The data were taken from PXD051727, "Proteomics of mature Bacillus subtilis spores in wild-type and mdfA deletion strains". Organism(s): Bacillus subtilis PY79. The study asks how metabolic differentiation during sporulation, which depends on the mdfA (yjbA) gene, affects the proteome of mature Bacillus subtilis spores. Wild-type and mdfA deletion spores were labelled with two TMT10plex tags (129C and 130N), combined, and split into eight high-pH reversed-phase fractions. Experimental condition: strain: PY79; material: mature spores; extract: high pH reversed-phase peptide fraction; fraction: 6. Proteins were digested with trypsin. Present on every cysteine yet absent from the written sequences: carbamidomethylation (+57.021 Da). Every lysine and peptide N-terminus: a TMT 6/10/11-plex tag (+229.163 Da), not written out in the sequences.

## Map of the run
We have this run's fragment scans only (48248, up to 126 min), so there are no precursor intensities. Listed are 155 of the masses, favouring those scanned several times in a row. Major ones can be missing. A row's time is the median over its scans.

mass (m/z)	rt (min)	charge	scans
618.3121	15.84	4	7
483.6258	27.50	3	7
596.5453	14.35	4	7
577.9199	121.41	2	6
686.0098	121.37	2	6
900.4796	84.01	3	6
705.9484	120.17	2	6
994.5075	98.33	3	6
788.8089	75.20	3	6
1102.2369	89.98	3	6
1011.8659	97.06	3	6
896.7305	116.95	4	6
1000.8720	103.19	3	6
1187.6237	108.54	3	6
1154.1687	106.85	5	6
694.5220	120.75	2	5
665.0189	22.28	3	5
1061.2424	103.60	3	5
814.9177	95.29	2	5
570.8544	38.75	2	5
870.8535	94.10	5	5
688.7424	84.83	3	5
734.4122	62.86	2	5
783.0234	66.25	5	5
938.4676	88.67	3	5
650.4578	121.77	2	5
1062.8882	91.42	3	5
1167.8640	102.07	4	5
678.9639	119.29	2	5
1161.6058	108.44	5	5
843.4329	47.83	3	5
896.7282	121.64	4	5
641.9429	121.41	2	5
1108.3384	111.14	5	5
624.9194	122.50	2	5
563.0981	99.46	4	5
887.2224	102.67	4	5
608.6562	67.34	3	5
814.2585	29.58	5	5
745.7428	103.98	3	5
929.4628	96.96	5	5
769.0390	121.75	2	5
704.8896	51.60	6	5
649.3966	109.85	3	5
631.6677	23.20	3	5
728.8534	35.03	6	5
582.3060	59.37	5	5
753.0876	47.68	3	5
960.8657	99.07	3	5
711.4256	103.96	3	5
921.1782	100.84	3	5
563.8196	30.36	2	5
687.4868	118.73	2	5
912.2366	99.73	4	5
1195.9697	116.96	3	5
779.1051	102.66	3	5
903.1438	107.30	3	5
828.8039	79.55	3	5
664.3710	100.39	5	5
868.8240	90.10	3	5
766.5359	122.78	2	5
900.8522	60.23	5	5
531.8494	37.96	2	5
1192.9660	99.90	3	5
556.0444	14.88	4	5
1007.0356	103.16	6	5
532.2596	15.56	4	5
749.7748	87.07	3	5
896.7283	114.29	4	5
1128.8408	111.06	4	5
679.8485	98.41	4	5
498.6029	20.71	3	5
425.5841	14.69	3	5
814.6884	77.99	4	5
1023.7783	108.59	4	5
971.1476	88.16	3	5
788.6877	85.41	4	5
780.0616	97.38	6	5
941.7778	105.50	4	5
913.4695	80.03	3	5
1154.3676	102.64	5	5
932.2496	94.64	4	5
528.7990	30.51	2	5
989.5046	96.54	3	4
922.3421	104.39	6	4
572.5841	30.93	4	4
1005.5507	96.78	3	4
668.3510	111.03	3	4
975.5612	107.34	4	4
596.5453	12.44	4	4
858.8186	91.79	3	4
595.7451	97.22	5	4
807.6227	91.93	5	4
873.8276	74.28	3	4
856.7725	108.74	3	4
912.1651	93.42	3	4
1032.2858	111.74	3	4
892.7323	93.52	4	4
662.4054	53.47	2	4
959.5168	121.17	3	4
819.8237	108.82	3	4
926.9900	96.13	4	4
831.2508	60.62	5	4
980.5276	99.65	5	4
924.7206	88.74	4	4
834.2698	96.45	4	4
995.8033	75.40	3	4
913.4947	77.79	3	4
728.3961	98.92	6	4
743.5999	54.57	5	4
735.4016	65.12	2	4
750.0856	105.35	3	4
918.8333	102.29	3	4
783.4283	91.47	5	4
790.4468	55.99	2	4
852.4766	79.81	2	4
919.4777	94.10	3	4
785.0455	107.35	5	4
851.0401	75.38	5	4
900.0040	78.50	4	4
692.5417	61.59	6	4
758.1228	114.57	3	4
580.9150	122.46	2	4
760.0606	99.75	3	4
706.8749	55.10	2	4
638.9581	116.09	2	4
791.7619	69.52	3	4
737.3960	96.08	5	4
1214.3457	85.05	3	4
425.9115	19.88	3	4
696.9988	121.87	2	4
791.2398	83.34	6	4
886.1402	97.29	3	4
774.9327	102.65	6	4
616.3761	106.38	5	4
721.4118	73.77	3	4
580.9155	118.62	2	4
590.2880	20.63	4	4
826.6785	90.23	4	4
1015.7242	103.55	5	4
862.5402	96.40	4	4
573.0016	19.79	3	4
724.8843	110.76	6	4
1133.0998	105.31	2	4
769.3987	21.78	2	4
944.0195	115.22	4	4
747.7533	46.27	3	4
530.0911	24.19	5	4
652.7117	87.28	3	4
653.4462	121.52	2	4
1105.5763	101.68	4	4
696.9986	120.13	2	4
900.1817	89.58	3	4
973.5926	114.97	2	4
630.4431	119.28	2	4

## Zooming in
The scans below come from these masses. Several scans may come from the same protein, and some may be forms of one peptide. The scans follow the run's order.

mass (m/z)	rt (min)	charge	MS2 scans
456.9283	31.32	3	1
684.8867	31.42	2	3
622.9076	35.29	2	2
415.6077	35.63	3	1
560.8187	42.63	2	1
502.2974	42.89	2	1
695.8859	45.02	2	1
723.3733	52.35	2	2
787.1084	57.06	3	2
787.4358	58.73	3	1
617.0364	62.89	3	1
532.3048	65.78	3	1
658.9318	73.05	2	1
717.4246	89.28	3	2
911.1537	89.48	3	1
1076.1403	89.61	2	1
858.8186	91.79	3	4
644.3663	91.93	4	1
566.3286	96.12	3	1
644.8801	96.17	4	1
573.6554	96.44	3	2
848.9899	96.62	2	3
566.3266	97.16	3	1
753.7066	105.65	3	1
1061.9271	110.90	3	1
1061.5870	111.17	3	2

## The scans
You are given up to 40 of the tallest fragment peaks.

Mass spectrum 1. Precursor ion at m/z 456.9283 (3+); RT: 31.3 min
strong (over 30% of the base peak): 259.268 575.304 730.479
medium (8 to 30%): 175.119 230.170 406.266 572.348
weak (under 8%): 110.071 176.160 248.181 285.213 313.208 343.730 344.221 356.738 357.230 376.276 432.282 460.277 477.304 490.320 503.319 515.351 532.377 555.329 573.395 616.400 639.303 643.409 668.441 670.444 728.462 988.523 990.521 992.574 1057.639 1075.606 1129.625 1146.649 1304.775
Peptide candidates:
1. M[+15.9949]FDPTKR (95%)
Protein: Protein translocase subunit SecA (secA, P28366)
Explained peaks:
y4 730.479
b3-CH4SO 575.304
tag ion 230.170
y1 175.119
y4-NH3++ 357.230
b2-CH4SO 460.277
y4-H2O++ 356.738
y3-NH3 616.400
b3 639.303
y2 532.377
y2-NH3 515.351
y6 992.574

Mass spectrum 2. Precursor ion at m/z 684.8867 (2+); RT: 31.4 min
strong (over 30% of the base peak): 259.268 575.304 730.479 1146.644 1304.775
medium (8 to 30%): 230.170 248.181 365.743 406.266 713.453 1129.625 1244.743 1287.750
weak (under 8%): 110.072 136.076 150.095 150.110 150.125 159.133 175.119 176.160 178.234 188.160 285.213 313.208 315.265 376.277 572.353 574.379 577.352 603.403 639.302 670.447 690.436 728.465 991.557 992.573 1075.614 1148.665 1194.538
The same neutral mass as scan 1, at another charge and at about the same time. Shared peaks include scan 1's b3, y1, y4 and y6.
Peptide candidates:
1. M[+15.9949]FDPTKR (90%)
Protein: Protein translocase subunit SecA (secA, P28366)
Explained peaks:
y4 730.479
b3-CH4SO 575.304
tag ion 230.170
y4++ 365.743
y4-NH3 713.453
y1 175.119
b3 639.302
y6 992.573

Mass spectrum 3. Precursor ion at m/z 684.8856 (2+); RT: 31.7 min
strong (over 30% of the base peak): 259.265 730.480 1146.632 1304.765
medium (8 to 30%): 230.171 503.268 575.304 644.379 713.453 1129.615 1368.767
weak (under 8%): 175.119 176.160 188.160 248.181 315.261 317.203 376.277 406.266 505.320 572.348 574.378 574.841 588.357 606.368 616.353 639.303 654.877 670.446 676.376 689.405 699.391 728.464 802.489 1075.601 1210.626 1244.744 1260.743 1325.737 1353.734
The same precursor as scan 2 and at about the same time. Recurring here: scan 2's b3, y1 and y4.
Peptide candidates:
1. M[+15.9949]FDPTKR (85%)
2. other (15%)
Protein: Protein translocase subunit SecA (secA, P28366)
Explained peaks:
y4 730.480
b3-CH4SO 575.304
tag ion 230.171
precursor 1368.767
y4-NH3 713.453
y1 175.119
precursor-NH3++ 676.376
b3 639.303

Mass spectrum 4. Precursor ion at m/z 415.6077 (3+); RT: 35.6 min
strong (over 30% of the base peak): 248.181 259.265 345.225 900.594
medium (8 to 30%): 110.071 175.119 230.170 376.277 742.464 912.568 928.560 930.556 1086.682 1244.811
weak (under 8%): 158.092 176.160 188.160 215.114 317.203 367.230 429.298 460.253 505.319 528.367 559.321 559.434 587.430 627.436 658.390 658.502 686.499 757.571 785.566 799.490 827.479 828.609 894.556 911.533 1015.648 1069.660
Peptide candidates:
1. KVVDIGR (99%)
Protein: Protein translocase subunit SecA (secA, P28366)
Explained peaks:
b4 900.594
y3 345.225
tag ion 230.170
precursor 1244.811
y1 175.119
a1 559.434
a2 658.502
b2 686.499
b1 587.430
b3 785.566
y1-NH3 158.092
y6 658.390
y2-NH3 215.114
a3 757.571
y4 460.253
y5 559.321

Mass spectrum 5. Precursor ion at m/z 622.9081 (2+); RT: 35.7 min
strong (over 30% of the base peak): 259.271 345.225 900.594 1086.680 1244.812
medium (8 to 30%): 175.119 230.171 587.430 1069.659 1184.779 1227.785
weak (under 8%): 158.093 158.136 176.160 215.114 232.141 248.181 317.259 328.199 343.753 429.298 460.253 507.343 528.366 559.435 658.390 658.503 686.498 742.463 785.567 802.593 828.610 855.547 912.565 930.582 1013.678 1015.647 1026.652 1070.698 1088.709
Same neutral mass as scan 4, at another charge and at about the same time. Shared peaks include that scan's b1, b2, b3, b4, y1, y3, y4 and y6.
Peptide candidates:
1. KVVDIGR (99%)
Protein: Protein translocase subunit SecA (secA, P28366)
Explained peaks:
precursor 1244.812
b4 900.594
y3 345.225
b1 587.430
y1 175.119
tag ion 230.171
b3 785.567
b2 686.498
y2-NH3 215.114
b6 1070.698
a1 559.435
y6 658.390
a2 658.503
y1-NH3 158.093
y3-NH3 328.199
b5 1013.678
b5++ 507.343
y4 460.253
y2 232.141

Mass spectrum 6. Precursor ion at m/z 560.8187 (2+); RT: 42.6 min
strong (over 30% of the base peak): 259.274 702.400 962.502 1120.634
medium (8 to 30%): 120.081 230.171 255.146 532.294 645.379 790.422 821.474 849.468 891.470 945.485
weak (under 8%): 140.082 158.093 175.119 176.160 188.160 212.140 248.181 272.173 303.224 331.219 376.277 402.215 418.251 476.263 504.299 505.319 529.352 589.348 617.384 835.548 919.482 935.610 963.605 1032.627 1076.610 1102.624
Peptide candidates:
1. TSNLGFPR (99%)
Protein: 5-methyltetrahydropteroyltriglutamate--homocysteine methyltransferase (metE, P80877)
Explained peaks:
precursor 1120.634
b5 702.400
y2-NH3 255.146
b3 532.294
a6 821.474
tag ion 230.171
b6 849.468
immonium F 120.081
b4 645.379
y7 790.422
y2 272.173
y1 175.119
a4 617.384
b1 331.219
y4 476.263
y1-NH3 158.093
y5 589.348
y3-NH3 402.215
a1 303.224
a3 504.299
b2 418.251

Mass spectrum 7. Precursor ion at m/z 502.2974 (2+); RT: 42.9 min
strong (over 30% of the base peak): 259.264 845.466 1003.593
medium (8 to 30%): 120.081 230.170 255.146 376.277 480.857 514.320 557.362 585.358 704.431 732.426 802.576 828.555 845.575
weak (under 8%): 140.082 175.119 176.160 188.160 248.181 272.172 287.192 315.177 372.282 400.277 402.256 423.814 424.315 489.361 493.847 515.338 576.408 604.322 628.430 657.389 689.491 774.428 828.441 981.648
Peptide candidates:
1. GLNAFPR (99%)
Protein: Putative cytochrome bd menaquinol oxidase subunit I (ythA, C0SP90)
Explained peaks:
precursor 1003.593
b4 585.358
tag ion 230.170
b3 514.320
y2-NH3 255.146
a4 557.362
b5 732.426
immonium F 120.081
a5 704.431
y1 175.119
y2 272.172
b2 400.277
b1 287.192
a2 372.282
y5 604.322

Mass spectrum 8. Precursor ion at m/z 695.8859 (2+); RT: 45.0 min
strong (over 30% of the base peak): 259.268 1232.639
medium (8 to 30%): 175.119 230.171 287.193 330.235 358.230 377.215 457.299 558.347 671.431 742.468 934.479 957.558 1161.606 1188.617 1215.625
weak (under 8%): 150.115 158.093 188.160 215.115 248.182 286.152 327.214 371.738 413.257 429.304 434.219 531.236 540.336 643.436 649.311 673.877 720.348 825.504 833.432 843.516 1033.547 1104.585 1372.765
Peptide candidates:
1. GAVTIATNMAGR (99%)
Protein: Protein translocase subunit SecA (secA, P28366)
Explained peaks:
b4 558.347
tag ion 230.171
b5 671.431
b2 358.230
b6 742.468
b3 457.299
y9 934.479
y1 175.119
b8 957.558
a2 330.235
b1 287.193
y10 1033.547
y7 720.348
b7 843.516
y8 833.432
a3 429.304
y11 1104.585
y1-NH3 158.093
b4-H2O 540.336
b7-H2O 825.504
y5-NH3 531.236
y3-NH3 286.152
a5 643.436
y6 649.311
y2-NH3 215.115
y4 434.219

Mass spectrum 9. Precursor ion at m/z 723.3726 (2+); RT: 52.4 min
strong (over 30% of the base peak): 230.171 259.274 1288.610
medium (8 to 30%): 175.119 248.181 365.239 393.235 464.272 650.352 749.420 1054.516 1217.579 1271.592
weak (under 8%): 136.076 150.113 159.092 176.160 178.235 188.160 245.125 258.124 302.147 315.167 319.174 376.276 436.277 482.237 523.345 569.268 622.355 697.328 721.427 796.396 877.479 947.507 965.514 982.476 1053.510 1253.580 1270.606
Peptide candidates:
1. YAWVQSYGSR (99%)
Protein: 5-methyltetrahydropteroyltriglutamate--homocysteine methyltransferase (metE, P80877)
Explained peaks:
tag ion 230.171
b3 650.352
b2 464.272
b1 393.235
b4 749.420
y1 175.119
a1 365.239
immonium Y 136.076
y8 982.476
b5 877.479
internal VQS 315.167
a3 622.355
y7 796.396
y3-NH3 302.147
y9 1053.510
y4 482.237
immonium W 159.092
a2 436.277
y6 697.328
y2-NH3 245.125
y5 569.268
a4 721.427
y3 319.174

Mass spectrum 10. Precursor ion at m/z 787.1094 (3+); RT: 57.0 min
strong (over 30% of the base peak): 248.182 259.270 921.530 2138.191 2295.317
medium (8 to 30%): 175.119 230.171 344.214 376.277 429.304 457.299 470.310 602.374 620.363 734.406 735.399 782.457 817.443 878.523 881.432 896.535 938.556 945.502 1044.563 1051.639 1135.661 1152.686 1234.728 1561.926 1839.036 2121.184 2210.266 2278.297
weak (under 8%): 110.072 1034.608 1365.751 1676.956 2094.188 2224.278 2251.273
Peptide candidates:
1. NIYNM[+15.9949]QVVTIPTNRPVVR (99%)
Protein: Protein translocase subunit SecA (secA, P28366)
Explained peaks:
y8-NH3 921.530
y8 938.556
tag ion 230.171
b3 620.363
b5-CH4SO 817.443
b2 457.299
b6-CH4SO 945.502
y14-CH4SO 1561.926
y1 175.119
b4 734.406
b1 344.214
y16-CH4SO 1839.036
y10-NH3 1135.661
y9 1051.639
y4 470.310
y10 1152.686
a2 429.304
y11-NH3 1234.728
y9-NH3 1034.608

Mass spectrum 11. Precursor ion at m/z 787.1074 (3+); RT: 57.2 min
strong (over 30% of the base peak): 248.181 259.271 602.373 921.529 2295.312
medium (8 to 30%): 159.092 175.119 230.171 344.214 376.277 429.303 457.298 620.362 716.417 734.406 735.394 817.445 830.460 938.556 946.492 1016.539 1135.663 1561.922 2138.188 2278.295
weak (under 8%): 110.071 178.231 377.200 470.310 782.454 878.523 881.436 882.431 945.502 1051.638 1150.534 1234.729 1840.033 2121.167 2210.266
Same precursor as scan 10 and at about the same time. Recurring here: scan 10's b1, b2, b3, b4, y1, y4, y8 and y9.
Peptide candidates:
1. NIYNM[+15.9949]QVVTIPTNRPVVR (99%)
Protein: Protein translocase subunit SecA (secA, P28366)
Explained peaks:
y8-NH3 921.529
tag ion 230.171
y14-CH4SO 1561.922
y8 938.556
b3 620.362
b2 457.298
y1 175.119
b1 344.214
b4 734.406
b5-CH4SO 817.445
a2 429.303
y10-NH3 1135.663
y11-NH3 1234.729
y4 470.310
b5 13C 882.431
b5 881.436
y9 1051.638
b6-CH4SO 945.502

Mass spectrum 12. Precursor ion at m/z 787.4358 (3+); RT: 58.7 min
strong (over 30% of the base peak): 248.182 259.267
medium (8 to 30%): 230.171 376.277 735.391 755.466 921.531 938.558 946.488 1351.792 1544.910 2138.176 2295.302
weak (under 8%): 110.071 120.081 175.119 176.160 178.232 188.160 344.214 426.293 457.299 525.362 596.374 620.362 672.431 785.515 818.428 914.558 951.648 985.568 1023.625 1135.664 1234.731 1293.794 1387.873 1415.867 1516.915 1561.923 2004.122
Relative to scan 10, this peptide measures about 0.98 Da heavier. Shared peaks include scan 10's b1, b2, b3, y1 and y8. Moved by the same mass: scan 10's b4 to 735.391.
Peptide candidates:
1. NIYN[+0.9840]M[+15.9949]QVVTIPTNRPVVR (90%)
Protein: Protein translocase subunit SecA (secA, P28366)
Explained peaks:
tag ion 230.171
y8-NH3 921.531
b4 735.391
b6-CH4SO 946.488
y8 938.558
y14-CH4SO 1561.923
y10-NH3 1135.664
y1 175.119
b1 344.214
b2 457.299
b5-CH4SO 818.428
b3 620.362
y11-NH3 1234.731

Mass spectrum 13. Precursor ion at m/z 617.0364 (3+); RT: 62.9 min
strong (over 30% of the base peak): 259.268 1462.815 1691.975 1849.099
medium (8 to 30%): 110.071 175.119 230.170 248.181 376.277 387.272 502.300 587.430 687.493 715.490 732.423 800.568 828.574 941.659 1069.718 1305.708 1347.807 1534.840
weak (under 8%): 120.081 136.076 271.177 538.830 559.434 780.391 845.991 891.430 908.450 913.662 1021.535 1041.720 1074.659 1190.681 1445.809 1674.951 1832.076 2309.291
Peptide candidates:
1. KQLLQYDDVLR (99%)
Protein: Protein translocase subunit SecA (secA, P28366)
Explained peaks:
precursor 1849.099
tag ion 230.170
b3 828.574
y1 175.119
b5 1069.718
b2 715.490
y3 387.272
b4 941.659
y4 502.300
b7 1347.807
a2 687.493
b1 587.430
y8 1021.535
a1 559.434
y7 908.450
a4 913.662
y6 780.391
b8-NH3 1445.809
immonium Y 136.076
a5 1041.720
y7-NH3 891.430
y2-NH3 271.177

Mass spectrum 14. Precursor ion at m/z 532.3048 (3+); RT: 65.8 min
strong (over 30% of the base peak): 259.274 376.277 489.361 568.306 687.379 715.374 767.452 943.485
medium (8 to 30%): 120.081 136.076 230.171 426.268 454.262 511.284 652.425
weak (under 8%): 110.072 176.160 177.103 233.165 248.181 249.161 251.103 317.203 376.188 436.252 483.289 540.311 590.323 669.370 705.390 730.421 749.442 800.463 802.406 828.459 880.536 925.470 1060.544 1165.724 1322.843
Peptide candidates:
1. SHGGFLDYLK (99%)
Protein: 5-methyltetrahydropteroyltriglutamate--homocysteine methyltransferase (metE, P80877)
Explained peaks:
a5 687.379
b4 568.306
b5 715.374
y1 376.277
b7 943.485
y2 489.361
y4 767.452
b3 511.284
y3 652.425
b2 454.262
immonium F 120.081
a2 426.268
tag ion 230.171
immonium Y 136.076
a6 800.463
a4 540.311
b6 828.459
a3 483.289
y5 880.536
b1 317.203
immonium H 110.072
b2-H2O 436.252
b7-H2O 925.470
internal FLD 376.188
y4-H2O 749.442

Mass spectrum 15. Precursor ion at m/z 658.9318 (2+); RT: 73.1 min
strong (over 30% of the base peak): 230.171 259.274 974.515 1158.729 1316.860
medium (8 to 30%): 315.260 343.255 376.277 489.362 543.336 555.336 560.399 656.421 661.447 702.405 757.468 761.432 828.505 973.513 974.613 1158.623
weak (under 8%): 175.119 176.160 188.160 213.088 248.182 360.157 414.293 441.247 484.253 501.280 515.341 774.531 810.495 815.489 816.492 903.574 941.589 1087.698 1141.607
Peptide candidates:
1. LAELTALK (99%)
Protein: 5-methyltetrahydropteroyltriglutamate--homocysteine methyltransferase (metE, P80877)
Explained peaks:
precursor 1316.860
tag ion 230.171
b1 343.255
a1 315.260
b3 543.336
y1 376.277
b6 828.505
b5 757.468
y7 974.613
y4 661.447
b4 656.421
y2 489.362
y3 560.399
y5 774.531
b2 414.293
y6 903.574
b7 941.589
b6-H2O 810.495
a3 515.341

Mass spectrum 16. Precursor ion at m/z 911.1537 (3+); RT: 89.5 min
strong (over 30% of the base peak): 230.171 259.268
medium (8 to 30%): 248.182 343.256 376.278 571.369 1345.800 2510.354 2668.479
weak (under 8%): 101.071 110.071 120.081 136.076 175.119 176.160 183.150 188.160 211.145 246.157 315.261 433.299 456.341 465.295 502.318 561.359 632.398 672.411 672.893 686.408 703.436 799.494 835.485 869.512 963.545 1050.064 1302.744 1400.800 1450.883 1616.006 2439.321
Peptide candidates:
1. LIDTYQFM[+15.9949]EPLREFAAQGK (99%)
Protein: Pyridoxal 5'-phosphate synthase subunit PdxT (pdxT, P37528)
Explained peaks:
tag ion 230.171
b3 571.369
y10 1345.800
y1 376.278
b1 343.256
a1 315.261
b6 963.545
y2 433.299
immonium Y 136.076
b5 835.485
immonium F 120.081
b2 456.341
y4 632.398
y3 561.359
y5 703.436
b4 672.411
y5-NH3 686.408
immonium Q 101.071

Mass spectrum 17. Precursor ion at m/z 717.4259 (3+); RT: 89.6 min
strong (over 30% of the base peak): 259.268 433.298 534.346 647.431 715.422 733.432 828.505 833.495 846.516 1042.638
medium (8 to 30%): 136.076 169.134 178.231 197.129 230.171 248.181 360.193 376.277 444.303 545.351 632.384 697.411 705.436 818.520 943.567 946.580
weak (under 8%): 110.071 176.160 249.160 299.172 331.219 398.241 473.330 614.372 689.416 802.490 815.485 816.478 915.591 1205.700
Peptide candidates:
1. TLTSTLPVYLNALTGK (90%)
Protein: Protein translocase subunit SecA (secA, P28366)
Explained peaks:
b6 846.516
b5 733.432
y3 534.346
b5-H2O 715.422
y4 647.431
b6-H2O 828.505
y2 433.298
b8 1042.638
immonium Y 136.076
tag ion 230.171
internal PV 197.129
y1 376.277
internal PV-CO 169.134
b4 632.384
b7 943.567
a6 818.520
internal PVY 360.193
b3 545.351
b2 444.303
a5 705.436
b4-H2O 614.372
internal LNA 299.172
y6-NH3 815.485
b9 1205.700
b1 331.219

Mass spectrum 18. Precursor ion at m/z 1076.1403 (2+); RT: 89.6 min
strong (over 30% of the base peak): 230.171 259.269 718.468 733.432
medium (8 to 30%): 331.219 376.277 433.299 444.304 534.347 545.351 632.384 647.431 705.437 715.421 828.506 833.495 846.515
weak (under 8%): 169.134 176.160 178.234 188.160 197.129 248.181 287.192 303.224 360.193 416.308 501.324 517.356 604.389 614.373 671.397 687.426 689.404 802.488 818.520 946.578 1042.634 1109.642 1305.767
Against scan 17, this peptide measures about 1.01 Da heavier. The peaks in common include scan 17's b4, b5, b6, b8, y1, y2, y3 and y4.
Peptide candidates:
1. TLTSTLPVYLN[+0.9840]ALTGK (99%)
Protein: Protein translocase subunit SecA (secA, P28366)
Explained peaks:
y5 718.468
b5 733.432
tag ion 230.171
y6 833.495
b6 846.515
b5-H2O 715.421
b1 331.219
b4 632.384
y3 534.347
b2 444.304
a5 705.437
y2 433.299
b3 545.351
b6-H2O 828.506
y4 647.431
y1 376.277
b4-H2O 614.373
a6 818.520
y8 1109.642
y10 1305.767
internal PVY 360.193
a1 303.224
y7 946.578
a2 416.308
a4 604.389
internal PV 197.129
b8 1042.634
internal PV-CO 169.134
a3 517.356

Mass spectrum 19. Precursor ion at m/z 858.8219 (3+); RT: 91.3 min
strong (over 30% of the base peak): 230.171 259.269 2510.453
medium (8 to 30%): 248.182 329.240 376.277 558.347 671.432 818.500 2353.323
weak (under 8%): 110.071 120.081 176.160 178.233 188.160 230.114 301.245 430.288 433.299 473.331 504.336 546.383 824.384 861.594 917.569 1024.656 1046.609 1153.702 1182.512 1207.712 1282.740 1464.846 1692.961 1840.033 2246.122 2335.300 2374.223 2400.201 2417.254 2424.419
Peptide candidates:
1. VTQLFVEM[+15.9949]VEEYKQK (99%)
Protein: Pyridoxal 5'-phosphate synthase subunit PdxT (pdxT, P37528)
Explained peaks:
tag ion 230.171
b4 671.432
b5 818.500
b3 558.347
y1 376.277
b1 329.240
immonium F 120.081
a1 301.245
y5 1153.702
b7 1046.609
y4 1024.656
b6 917.569
y6 1282.740
y2 504.336
y8-CH4SO 1464.846
y11-CH4SO 1840.033
b2 430.288
y3 861.594
y10-CH4SO 1692.961

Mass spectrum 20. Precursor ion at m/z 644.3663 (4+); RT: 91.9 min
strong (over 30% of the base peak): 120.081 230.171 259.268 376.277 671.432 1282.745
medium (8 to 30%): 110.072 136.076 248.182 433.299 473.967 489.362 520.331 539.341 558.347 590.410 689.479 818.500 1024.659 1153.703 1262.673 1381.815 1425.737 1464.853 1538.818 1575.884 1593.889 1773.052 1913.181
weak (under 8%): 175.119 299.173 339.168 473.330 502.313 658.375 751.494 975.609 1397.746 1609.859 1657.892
The same neutral mass as scan 19, in a different charge state. Shared peaks include that scan's b3, b4, b5, y1, y4, y5 and y6.
Peptide candidates:
1. VTQLFVEM[+15.9949]VEEYKQK (99%)
Protein: Pyridoxal 5'-phosphate synthase subunit PdxT (pdxT, P37528)
Explained peaks:
tag ion 230.171
b4 671.432
y1 376.277
y6 1282.745
immonium F 120.081
b3 558.347
b5 818.500
y9-CH4SO 1593.889
y7 1381.815
y8-CH4SO 1464.853
y4 1024.659
y5 1153.703
immonium Y 136.076
y9 1657.892

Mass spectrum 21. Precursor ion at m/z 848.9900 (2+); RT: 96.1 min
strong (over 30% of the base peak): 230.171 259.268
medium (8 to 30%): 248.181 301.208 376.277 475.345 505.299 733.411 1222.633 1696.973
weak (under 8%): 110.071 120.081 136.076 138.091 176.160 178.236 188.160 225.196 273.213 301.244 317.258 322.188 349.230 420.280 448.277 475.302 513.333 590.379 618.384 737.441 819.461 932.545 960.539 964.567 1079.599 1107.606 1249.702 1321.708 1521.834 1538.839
Peptide candidates:
1. AFGIDNLFDVK (99%)
Protein: Protein translocase subunit SecA (secA, P28366)
Explained peaks:
tag ion 230.171
precursor 1696.973
y2 475.345
y1 376.277
b5 733.411
b3 505.299
b1 301.208
b9 1222.633
a1 273.213
b2 448.277
y4 737.441
b4 618.384
b7 960.539
immonium F 120.081
y6 964.567
y7 1079.599
a7 932.545
y9 1249.702
a2 420.280
b8 1107.606
b10 1321.708

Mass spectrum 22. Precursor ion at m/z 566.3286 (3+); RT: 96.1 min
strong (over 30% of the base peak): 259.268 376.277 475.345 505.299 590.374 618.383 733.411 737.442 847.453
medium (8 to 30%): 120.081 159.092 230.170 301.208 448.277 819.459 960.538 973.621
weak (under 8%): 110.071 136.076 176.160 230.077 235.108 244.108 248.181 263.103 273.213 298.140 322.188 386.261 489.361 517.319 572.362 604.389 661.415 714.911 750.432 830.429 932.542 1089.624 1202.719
Same neutral mass as scan 21, in a different charge state and at about the same time. Shared peaks include scan 21's b2, b3, b4, b5, b7, y1, y2 and y4.
Peptide candidates:
1. AFGIDNLFDVK (99%)
Protein: Protein translocase subunit SecA (secA, P28366)
Explained peaks:
b6 847.453
b5 733.411
y3 590.374
y2 475.345
y1 376.277
b3 505.299
y4 737.442
b4 618.383
immonium F 120.081
tag ion 230.170
b7 960.538
a6 819.459
b2 448.277
b1 301.208
a7 932.542
internal DN 230.077
internal FD 263.103
b6-NH3 830.429
a1 273.213
y3-H2O 572.362
internal FD-CO 235.108

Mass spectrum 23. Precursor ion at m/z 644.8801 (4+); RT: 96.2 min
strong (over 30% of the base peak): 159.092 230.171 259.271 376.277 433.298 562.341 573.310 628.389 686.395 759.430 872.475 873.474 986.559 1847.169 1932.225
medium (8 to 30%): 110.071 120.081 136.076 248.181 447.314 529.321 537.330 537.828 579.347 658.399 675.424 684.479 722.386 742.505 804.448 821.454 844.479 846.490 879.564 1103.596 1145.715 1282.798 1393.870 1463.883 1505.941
Peptide candidates:
1. VDELWIQPSSSLLHVPVAK (90%)
Protein: 5-methyltetrahydropteroyltriglutamate--homocysteine methyltransferase (metE, P80877)
Explained peaks:
b4 686.395
b5 872.475
immonium W 159.092
b3 573.310
tag ion 230.171
y1 376.277
y2 447.314
immonium H 110.071
a5 844.479
y5 742.505
y12 1463.883
a4 658.399
y6 879.564

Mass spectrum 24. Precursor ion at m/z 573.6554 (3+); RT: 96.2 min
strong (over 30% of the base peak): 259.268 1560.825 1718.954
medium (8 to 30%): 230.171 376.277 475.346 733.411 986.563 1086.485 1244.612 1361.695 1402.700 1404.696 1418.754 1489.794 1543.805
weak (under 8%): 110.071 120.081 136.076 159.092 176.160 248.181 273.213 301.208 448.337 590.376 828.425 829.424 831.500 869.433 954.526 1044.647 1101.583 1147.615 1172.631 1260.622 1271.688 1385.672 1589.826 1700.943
Peptide candidates: unknown

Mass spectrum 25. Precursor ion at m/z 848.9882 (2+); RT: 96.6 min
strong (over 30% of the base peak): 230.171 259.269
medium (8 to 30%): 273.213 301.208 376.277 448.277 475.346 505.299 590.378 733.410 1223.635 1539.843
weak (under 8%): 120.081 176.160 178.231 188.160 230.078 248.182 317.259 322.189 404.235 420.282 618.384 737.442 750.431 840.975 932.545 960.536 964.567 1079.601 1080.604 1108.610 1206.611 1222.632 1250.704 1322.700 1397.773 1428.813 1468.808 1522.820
The same neutral mass as scan 22, in a different charge state and at about the same time. Shared peaks include scan 22's b3, b4, b5, b7, y1, y2, y3 and y4.
Peptide candidates:
1. AFGIDNLFDVK (99%)
Protein: Protein translocase subunit SecA (secA, P28366)
Explained peaks:
tag ion 230.171
y2 475.346
b5 733.410
b1 301.208
y1 376.277
b3 505.299
b2 448.277
a1 273.213
b9 13C 1223.635
y3 590.378
b9 1222.632
y4 737.442
b4 618.384
y6 964.567
b7 960.536
a7 932.545
a2 420.282
immonium F 120.081
y7 13C 1080.604
y7 1079.601
internal DN 230.078

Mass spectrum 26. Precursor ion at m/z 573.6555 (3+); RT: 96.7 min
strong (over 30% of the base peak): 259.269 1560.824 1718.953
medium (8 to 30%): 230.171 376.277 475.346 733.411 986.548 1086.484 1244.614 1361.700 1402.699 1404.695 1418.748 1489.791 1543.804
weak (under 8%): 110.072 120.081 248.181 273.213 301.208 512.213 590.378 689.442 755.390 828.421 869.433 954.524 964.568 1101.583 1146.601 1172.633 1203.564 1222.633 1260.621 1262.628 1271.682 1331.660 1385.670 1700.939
Relative to scan 21, the neutral mass is about 21.98 Da heavier. Recurring here: scan 21's b1, y1, y2 and y6. Moved by the same mass: scan 21's b5 to 755.390, b9 to 1244.614, y7 to 1101.583, y9 to 1271.682.
Peptide candidates:
1. AFGIDNLFDVK, carrying a sodium ion in place of a proton (+21.982 Da) at an undetermined site (90%)
Protein: Protein translocase subunit SecA (secA, P28366)
Explained peaks:
precursor 1718.953
b9 1244.614
tag ion 230.171
y2 475.346
y1 376.277
y10 1418.748
b1 301.208
y9 1271.682
y7 1101.583
immonium F 120.081
b6 869.433
y3 590.378
a1 273.213
b5 755.390
y6 964.568

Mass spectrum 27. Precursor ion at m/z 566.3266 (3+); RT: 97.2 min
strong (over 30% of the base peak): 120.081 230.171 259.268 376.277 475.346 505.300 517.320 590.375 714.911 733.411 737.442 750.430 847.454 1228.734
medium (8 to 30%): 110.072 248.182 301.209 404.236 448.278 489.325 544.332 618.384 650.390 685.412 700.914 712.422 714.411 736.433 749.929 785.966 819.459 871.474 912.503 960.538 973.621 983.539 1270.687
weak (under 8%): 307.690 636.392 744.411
The same neutral mass as scan 25, at another charge. The peaks in common include that scan's b3, b4, b5, b7, y1, y2, y3 and y4.
Peptide candidates:
1. AFGIDNLFDVK (99%)
Protein: Protein translocase subunit SecA (secA, P28366)
Explained peaks:
b6 847.454
b5 733.411
y3 590.375
y1 376.277
y2 475.346
tag ion 230.171
b3 505.300
y4 737.442
immonium F 120.081
b4 618.384
b7 960.538
a6 819.459
b2 448.278
b1 301.209

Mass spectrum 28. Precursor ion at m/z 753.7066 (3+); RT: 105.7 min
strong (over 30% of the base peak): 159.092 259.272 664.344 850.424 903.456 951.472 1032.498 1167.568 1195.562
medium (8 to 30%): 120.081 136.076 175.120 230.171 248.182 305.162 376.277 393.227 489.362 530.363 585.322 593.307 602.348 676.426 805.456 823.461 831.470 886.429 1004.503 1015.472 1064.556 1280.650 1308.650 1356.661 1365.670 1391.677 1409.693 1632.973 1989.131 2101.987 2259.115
Peptide candidates:
1. TRDWDEYLTWAAEAFR (99%)
Protein: 5-methyltetrahydropteroyltriglutamate--homocysteine methyltransferase (metE, P80877)
Explained peaks:
b5 903.456
b6 1032.498
b7 1195.562
y8 951.472
y6 664.344
y7 850.424
immonium W 159.092
a7 1167.568
a6 1004.503
b3 602.348
b9-H2O 1391.677
b9 1409.693
b8 1308.650
immonium Y 136.076
precursor 2259.115
y5 593.307
a8 1280.650
y3 393.227
y1 175.120
tag ion 230.171
immonium F 120.081
b5-NH3 886.429
b6-NH3 1015.472
y9 1064.556
y2-NH3 305.162
y11 1356.661
b3-NH3 585.322

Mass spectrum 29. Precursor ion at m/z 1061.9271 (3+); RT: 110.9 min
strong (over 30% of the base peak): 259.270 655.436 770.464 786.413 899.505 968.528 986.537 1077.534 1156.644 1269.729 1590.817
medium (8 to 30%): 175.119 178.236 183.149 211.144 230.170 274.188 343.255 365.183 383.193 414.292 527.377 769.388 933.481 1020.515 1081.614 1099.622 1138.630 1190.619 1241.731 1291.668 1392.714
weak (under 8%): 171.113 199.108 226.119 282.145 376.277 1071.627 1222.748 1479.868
Peptide candidates:
1. LALQN[+0.9840]ESLGLPLLPTTTIGSFPQSAEVR picked at isotope +1 (90%)
Protein: 5-methyltetrahydropteroyltriglutamate--homocysteine methyltransferase (metE, P80877)
Explained peaks:
b9 1156.644
y10 1077.534
b10 1269.729
b5 770.464
b4 655.436
y7 786.413
y15 1590.817
b6 899.505
b7-H2O 968.528
b7 986.537
internal LP 211.144
internal LP-CO 183.149
b3 527.377
y11 1190.619
a10 1241.731
b2 414.292
b8 1099.622
y9 1020.515
b9-H2O 1138.630
tag ion 230.170
y2 274.188
y8 933.481
y12 1291.668
b1 343.255
y1 175.119
b8-H2O 1081.614
y7-NH3 769.388
y13 1392.714
b12 1479.868
a8 1071.627
internal PQ 226.119
internal LG 171.113
internal PT 199.108

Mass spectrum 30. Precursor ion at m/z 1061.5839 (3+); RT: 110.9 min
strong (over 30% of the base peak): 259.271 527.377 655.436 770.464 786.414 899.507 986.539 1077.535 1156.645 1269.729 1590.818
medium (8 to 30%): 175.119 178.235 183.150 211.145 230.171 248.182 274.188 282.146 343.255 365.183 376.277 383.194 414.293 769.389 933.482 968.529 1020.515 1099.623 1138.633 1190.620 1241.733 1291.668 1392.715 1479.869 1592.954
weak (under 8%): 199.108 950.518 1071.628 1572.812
Peptide candidates:
1. LALQN[+0.9840]ESLGLPLLPTTTIGSFPQSAEVR (99%)
Protein: 5-methyltetrahydropteroyltriglutamate--homocysteine methyltransferase (metE, P80877)
Explained peaks:
b9 1156.645
y10 1077.535
b10 1269.729
b5 770.464
y15 1590.818
b4 655.436
y7 786.414
b6 899.507
b7 986.539
b3 527.377
internal LP-CO 183.150
internal LP 211.145
y11 1190.620
a10 1241.733
b8 1099.623
tag ion 230.171
y9 1020.515
y8 933.482
b2 414.293
b1 343.255
y12 1291.668
b7-H2O 968.529
y2 274.188
y1 175.119
b12 1479.869
b9-H2O 1138.633
b13 1592.954
y13 1392.715
y7-NH3 769.389
internal PT 199.108
y15-H2O 1572.812
a8 1071.628

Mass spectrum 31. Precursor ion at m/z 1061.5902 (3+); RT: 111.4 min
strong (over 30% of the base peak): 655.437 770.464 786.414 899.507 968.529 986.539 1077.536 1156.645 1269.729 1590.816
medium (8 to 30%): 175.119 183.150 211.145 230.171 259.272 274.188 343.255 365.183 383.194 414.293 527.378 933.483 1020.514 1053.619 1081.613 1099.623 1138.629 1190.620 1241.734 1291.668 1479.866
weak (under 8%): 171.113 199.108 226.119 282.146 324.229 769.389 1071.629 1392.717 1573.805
The same precursor as scan 30. Recurring here: that scan's y7, y8, y9, y10, y11, y12, y13 and y15.
Peptide candidates:
1. LALQN[+0.9840]ESLGLPLLPTTTIGSFPQSAEVR (99%)
Protein: 5-methyltetrahydropteroyltriglutamate--homocysteine methyltransferase (metE, P80877)
Explained peaks:
b9 1156.645
y10 1077.536
b10 1269.729
b5 770.464
y7 786.414
y15 1590.816
b7 986.539
b4 655.437
b6 899.507
b7-H2O 968.529
internal LP 211.145
internal LP-CO 183.150
b3 527.378
a10 1241.734
y11 1190.620
b8 1099.623
y9 1020.514
b2 414.293
b8-H2O 1081.613
y8 933.483
y2 274.188
y12 1291.668
b9-H2O 1138.629
b12 1479.866
y1 175.119
tag ion 230.171
b1 343.255
y7-NH3 769.389
internal PQ 226.119
a8 1071.629
internal PT 199.108
internal LPL 324.229
y13 1392.717
internal LG 171.113
y15-NH3 1573.805

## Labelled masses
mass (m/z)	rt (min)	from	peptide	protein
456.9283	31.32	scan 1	M[+15.9949]FDPTKR	secA
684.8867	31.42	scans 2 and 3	M[+15.9949]FDPTKR	secA
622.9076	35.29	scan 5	KVVDIGR	secA
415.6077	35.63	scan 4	KVVDIGR	secA
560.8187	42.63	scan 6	TSNLGFPR	metE
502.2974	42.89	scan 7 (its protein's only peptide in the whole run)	GLNAFPR	ythA (rests on one peptide)
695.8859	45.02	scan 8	GAVTIATNMAGR	secA
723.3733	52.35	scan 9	YAWVQSYGSR	metE
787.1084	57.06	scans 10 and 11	NIYNM[+15.9949]QVVTIPTNRPVVR	secA
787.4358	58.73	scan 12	NIYN[+0.9840]M[+15.9949]QVVTIPTNRPVVR	secA
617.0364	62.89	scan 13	KQLLQYDDVLR	secA
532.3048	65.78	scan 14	SHGGFLDYLK	metE
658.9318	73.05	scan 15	LAELTALK	metE
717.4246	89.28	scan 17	TLTSTLPVYLNALTGK	secA
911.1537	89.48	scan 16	LIDTYQFM[+15.9949]EPLREFAAQGK	pdxT
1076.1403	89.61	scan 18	TLTSTLPVYLN[+0.9840]ALTGK	secA
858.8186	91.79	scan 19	VTQLFVEM[+15.9949]VEEYKQK	pdxT
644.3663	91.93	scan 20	VTQLFVEM[+15.9949]VEEYKQK	pdxT
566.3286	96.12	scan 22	AFGIDNLFDVK	secA
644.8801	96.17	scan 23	VDELWIQPSSSLLHVPVAK	metE
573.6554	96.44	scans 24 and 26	AFGIDNLFDVK with a sodium ion in place of a proton (+21.982 Da); the site is not settled	secA
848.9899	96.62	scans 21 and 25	AFGIDNLFDVK	secA
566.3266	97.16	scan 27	AFGIDNLFDVK	secA
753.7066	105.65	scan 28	TRDWDEYLTWAAEAFR	metE
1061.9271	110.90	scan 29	LALQN[+0.9840]ESLGLPLLPTTTIGSFPQSAEVR picked at isotope +1	metE
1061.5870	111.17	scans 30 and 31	LALQN[+0.9840]ESLGLPLLPTTTIGSFPQSAEVR	metE

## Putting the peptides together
- Scans 1, 2, 3, 4, 5, 8, 10, 11, 12, 13, 17, 18, 21, 22, 25, 26 and 27: 7 peptides of Protein translocase subunit SecA (secA, P28366). These scans cover residues 8-14, 107-122, 272-282, 383-400, 478-489, 594-604 and 815-821 of its 841 residues.
- Scans 6, 9, 14, 15, 23, 28, 29, 30 and 31: 7 peptides of 5-methyltetrahydropteroyltriglutamate--homocysteine methyltransferase (metE, P80877). These scans cover residues 6-13, 315-333, 354-361, 418-445, 510-519, 615-630 and 673-682 of its 762 residues.
- Scans 16, 19 and 20: 2 peptides of Pyridoxal 5'-phosphate synthase subunit PdxT (pdxT, P37528). These scans cover residues 55-73 and 179-193 of its 196 residues.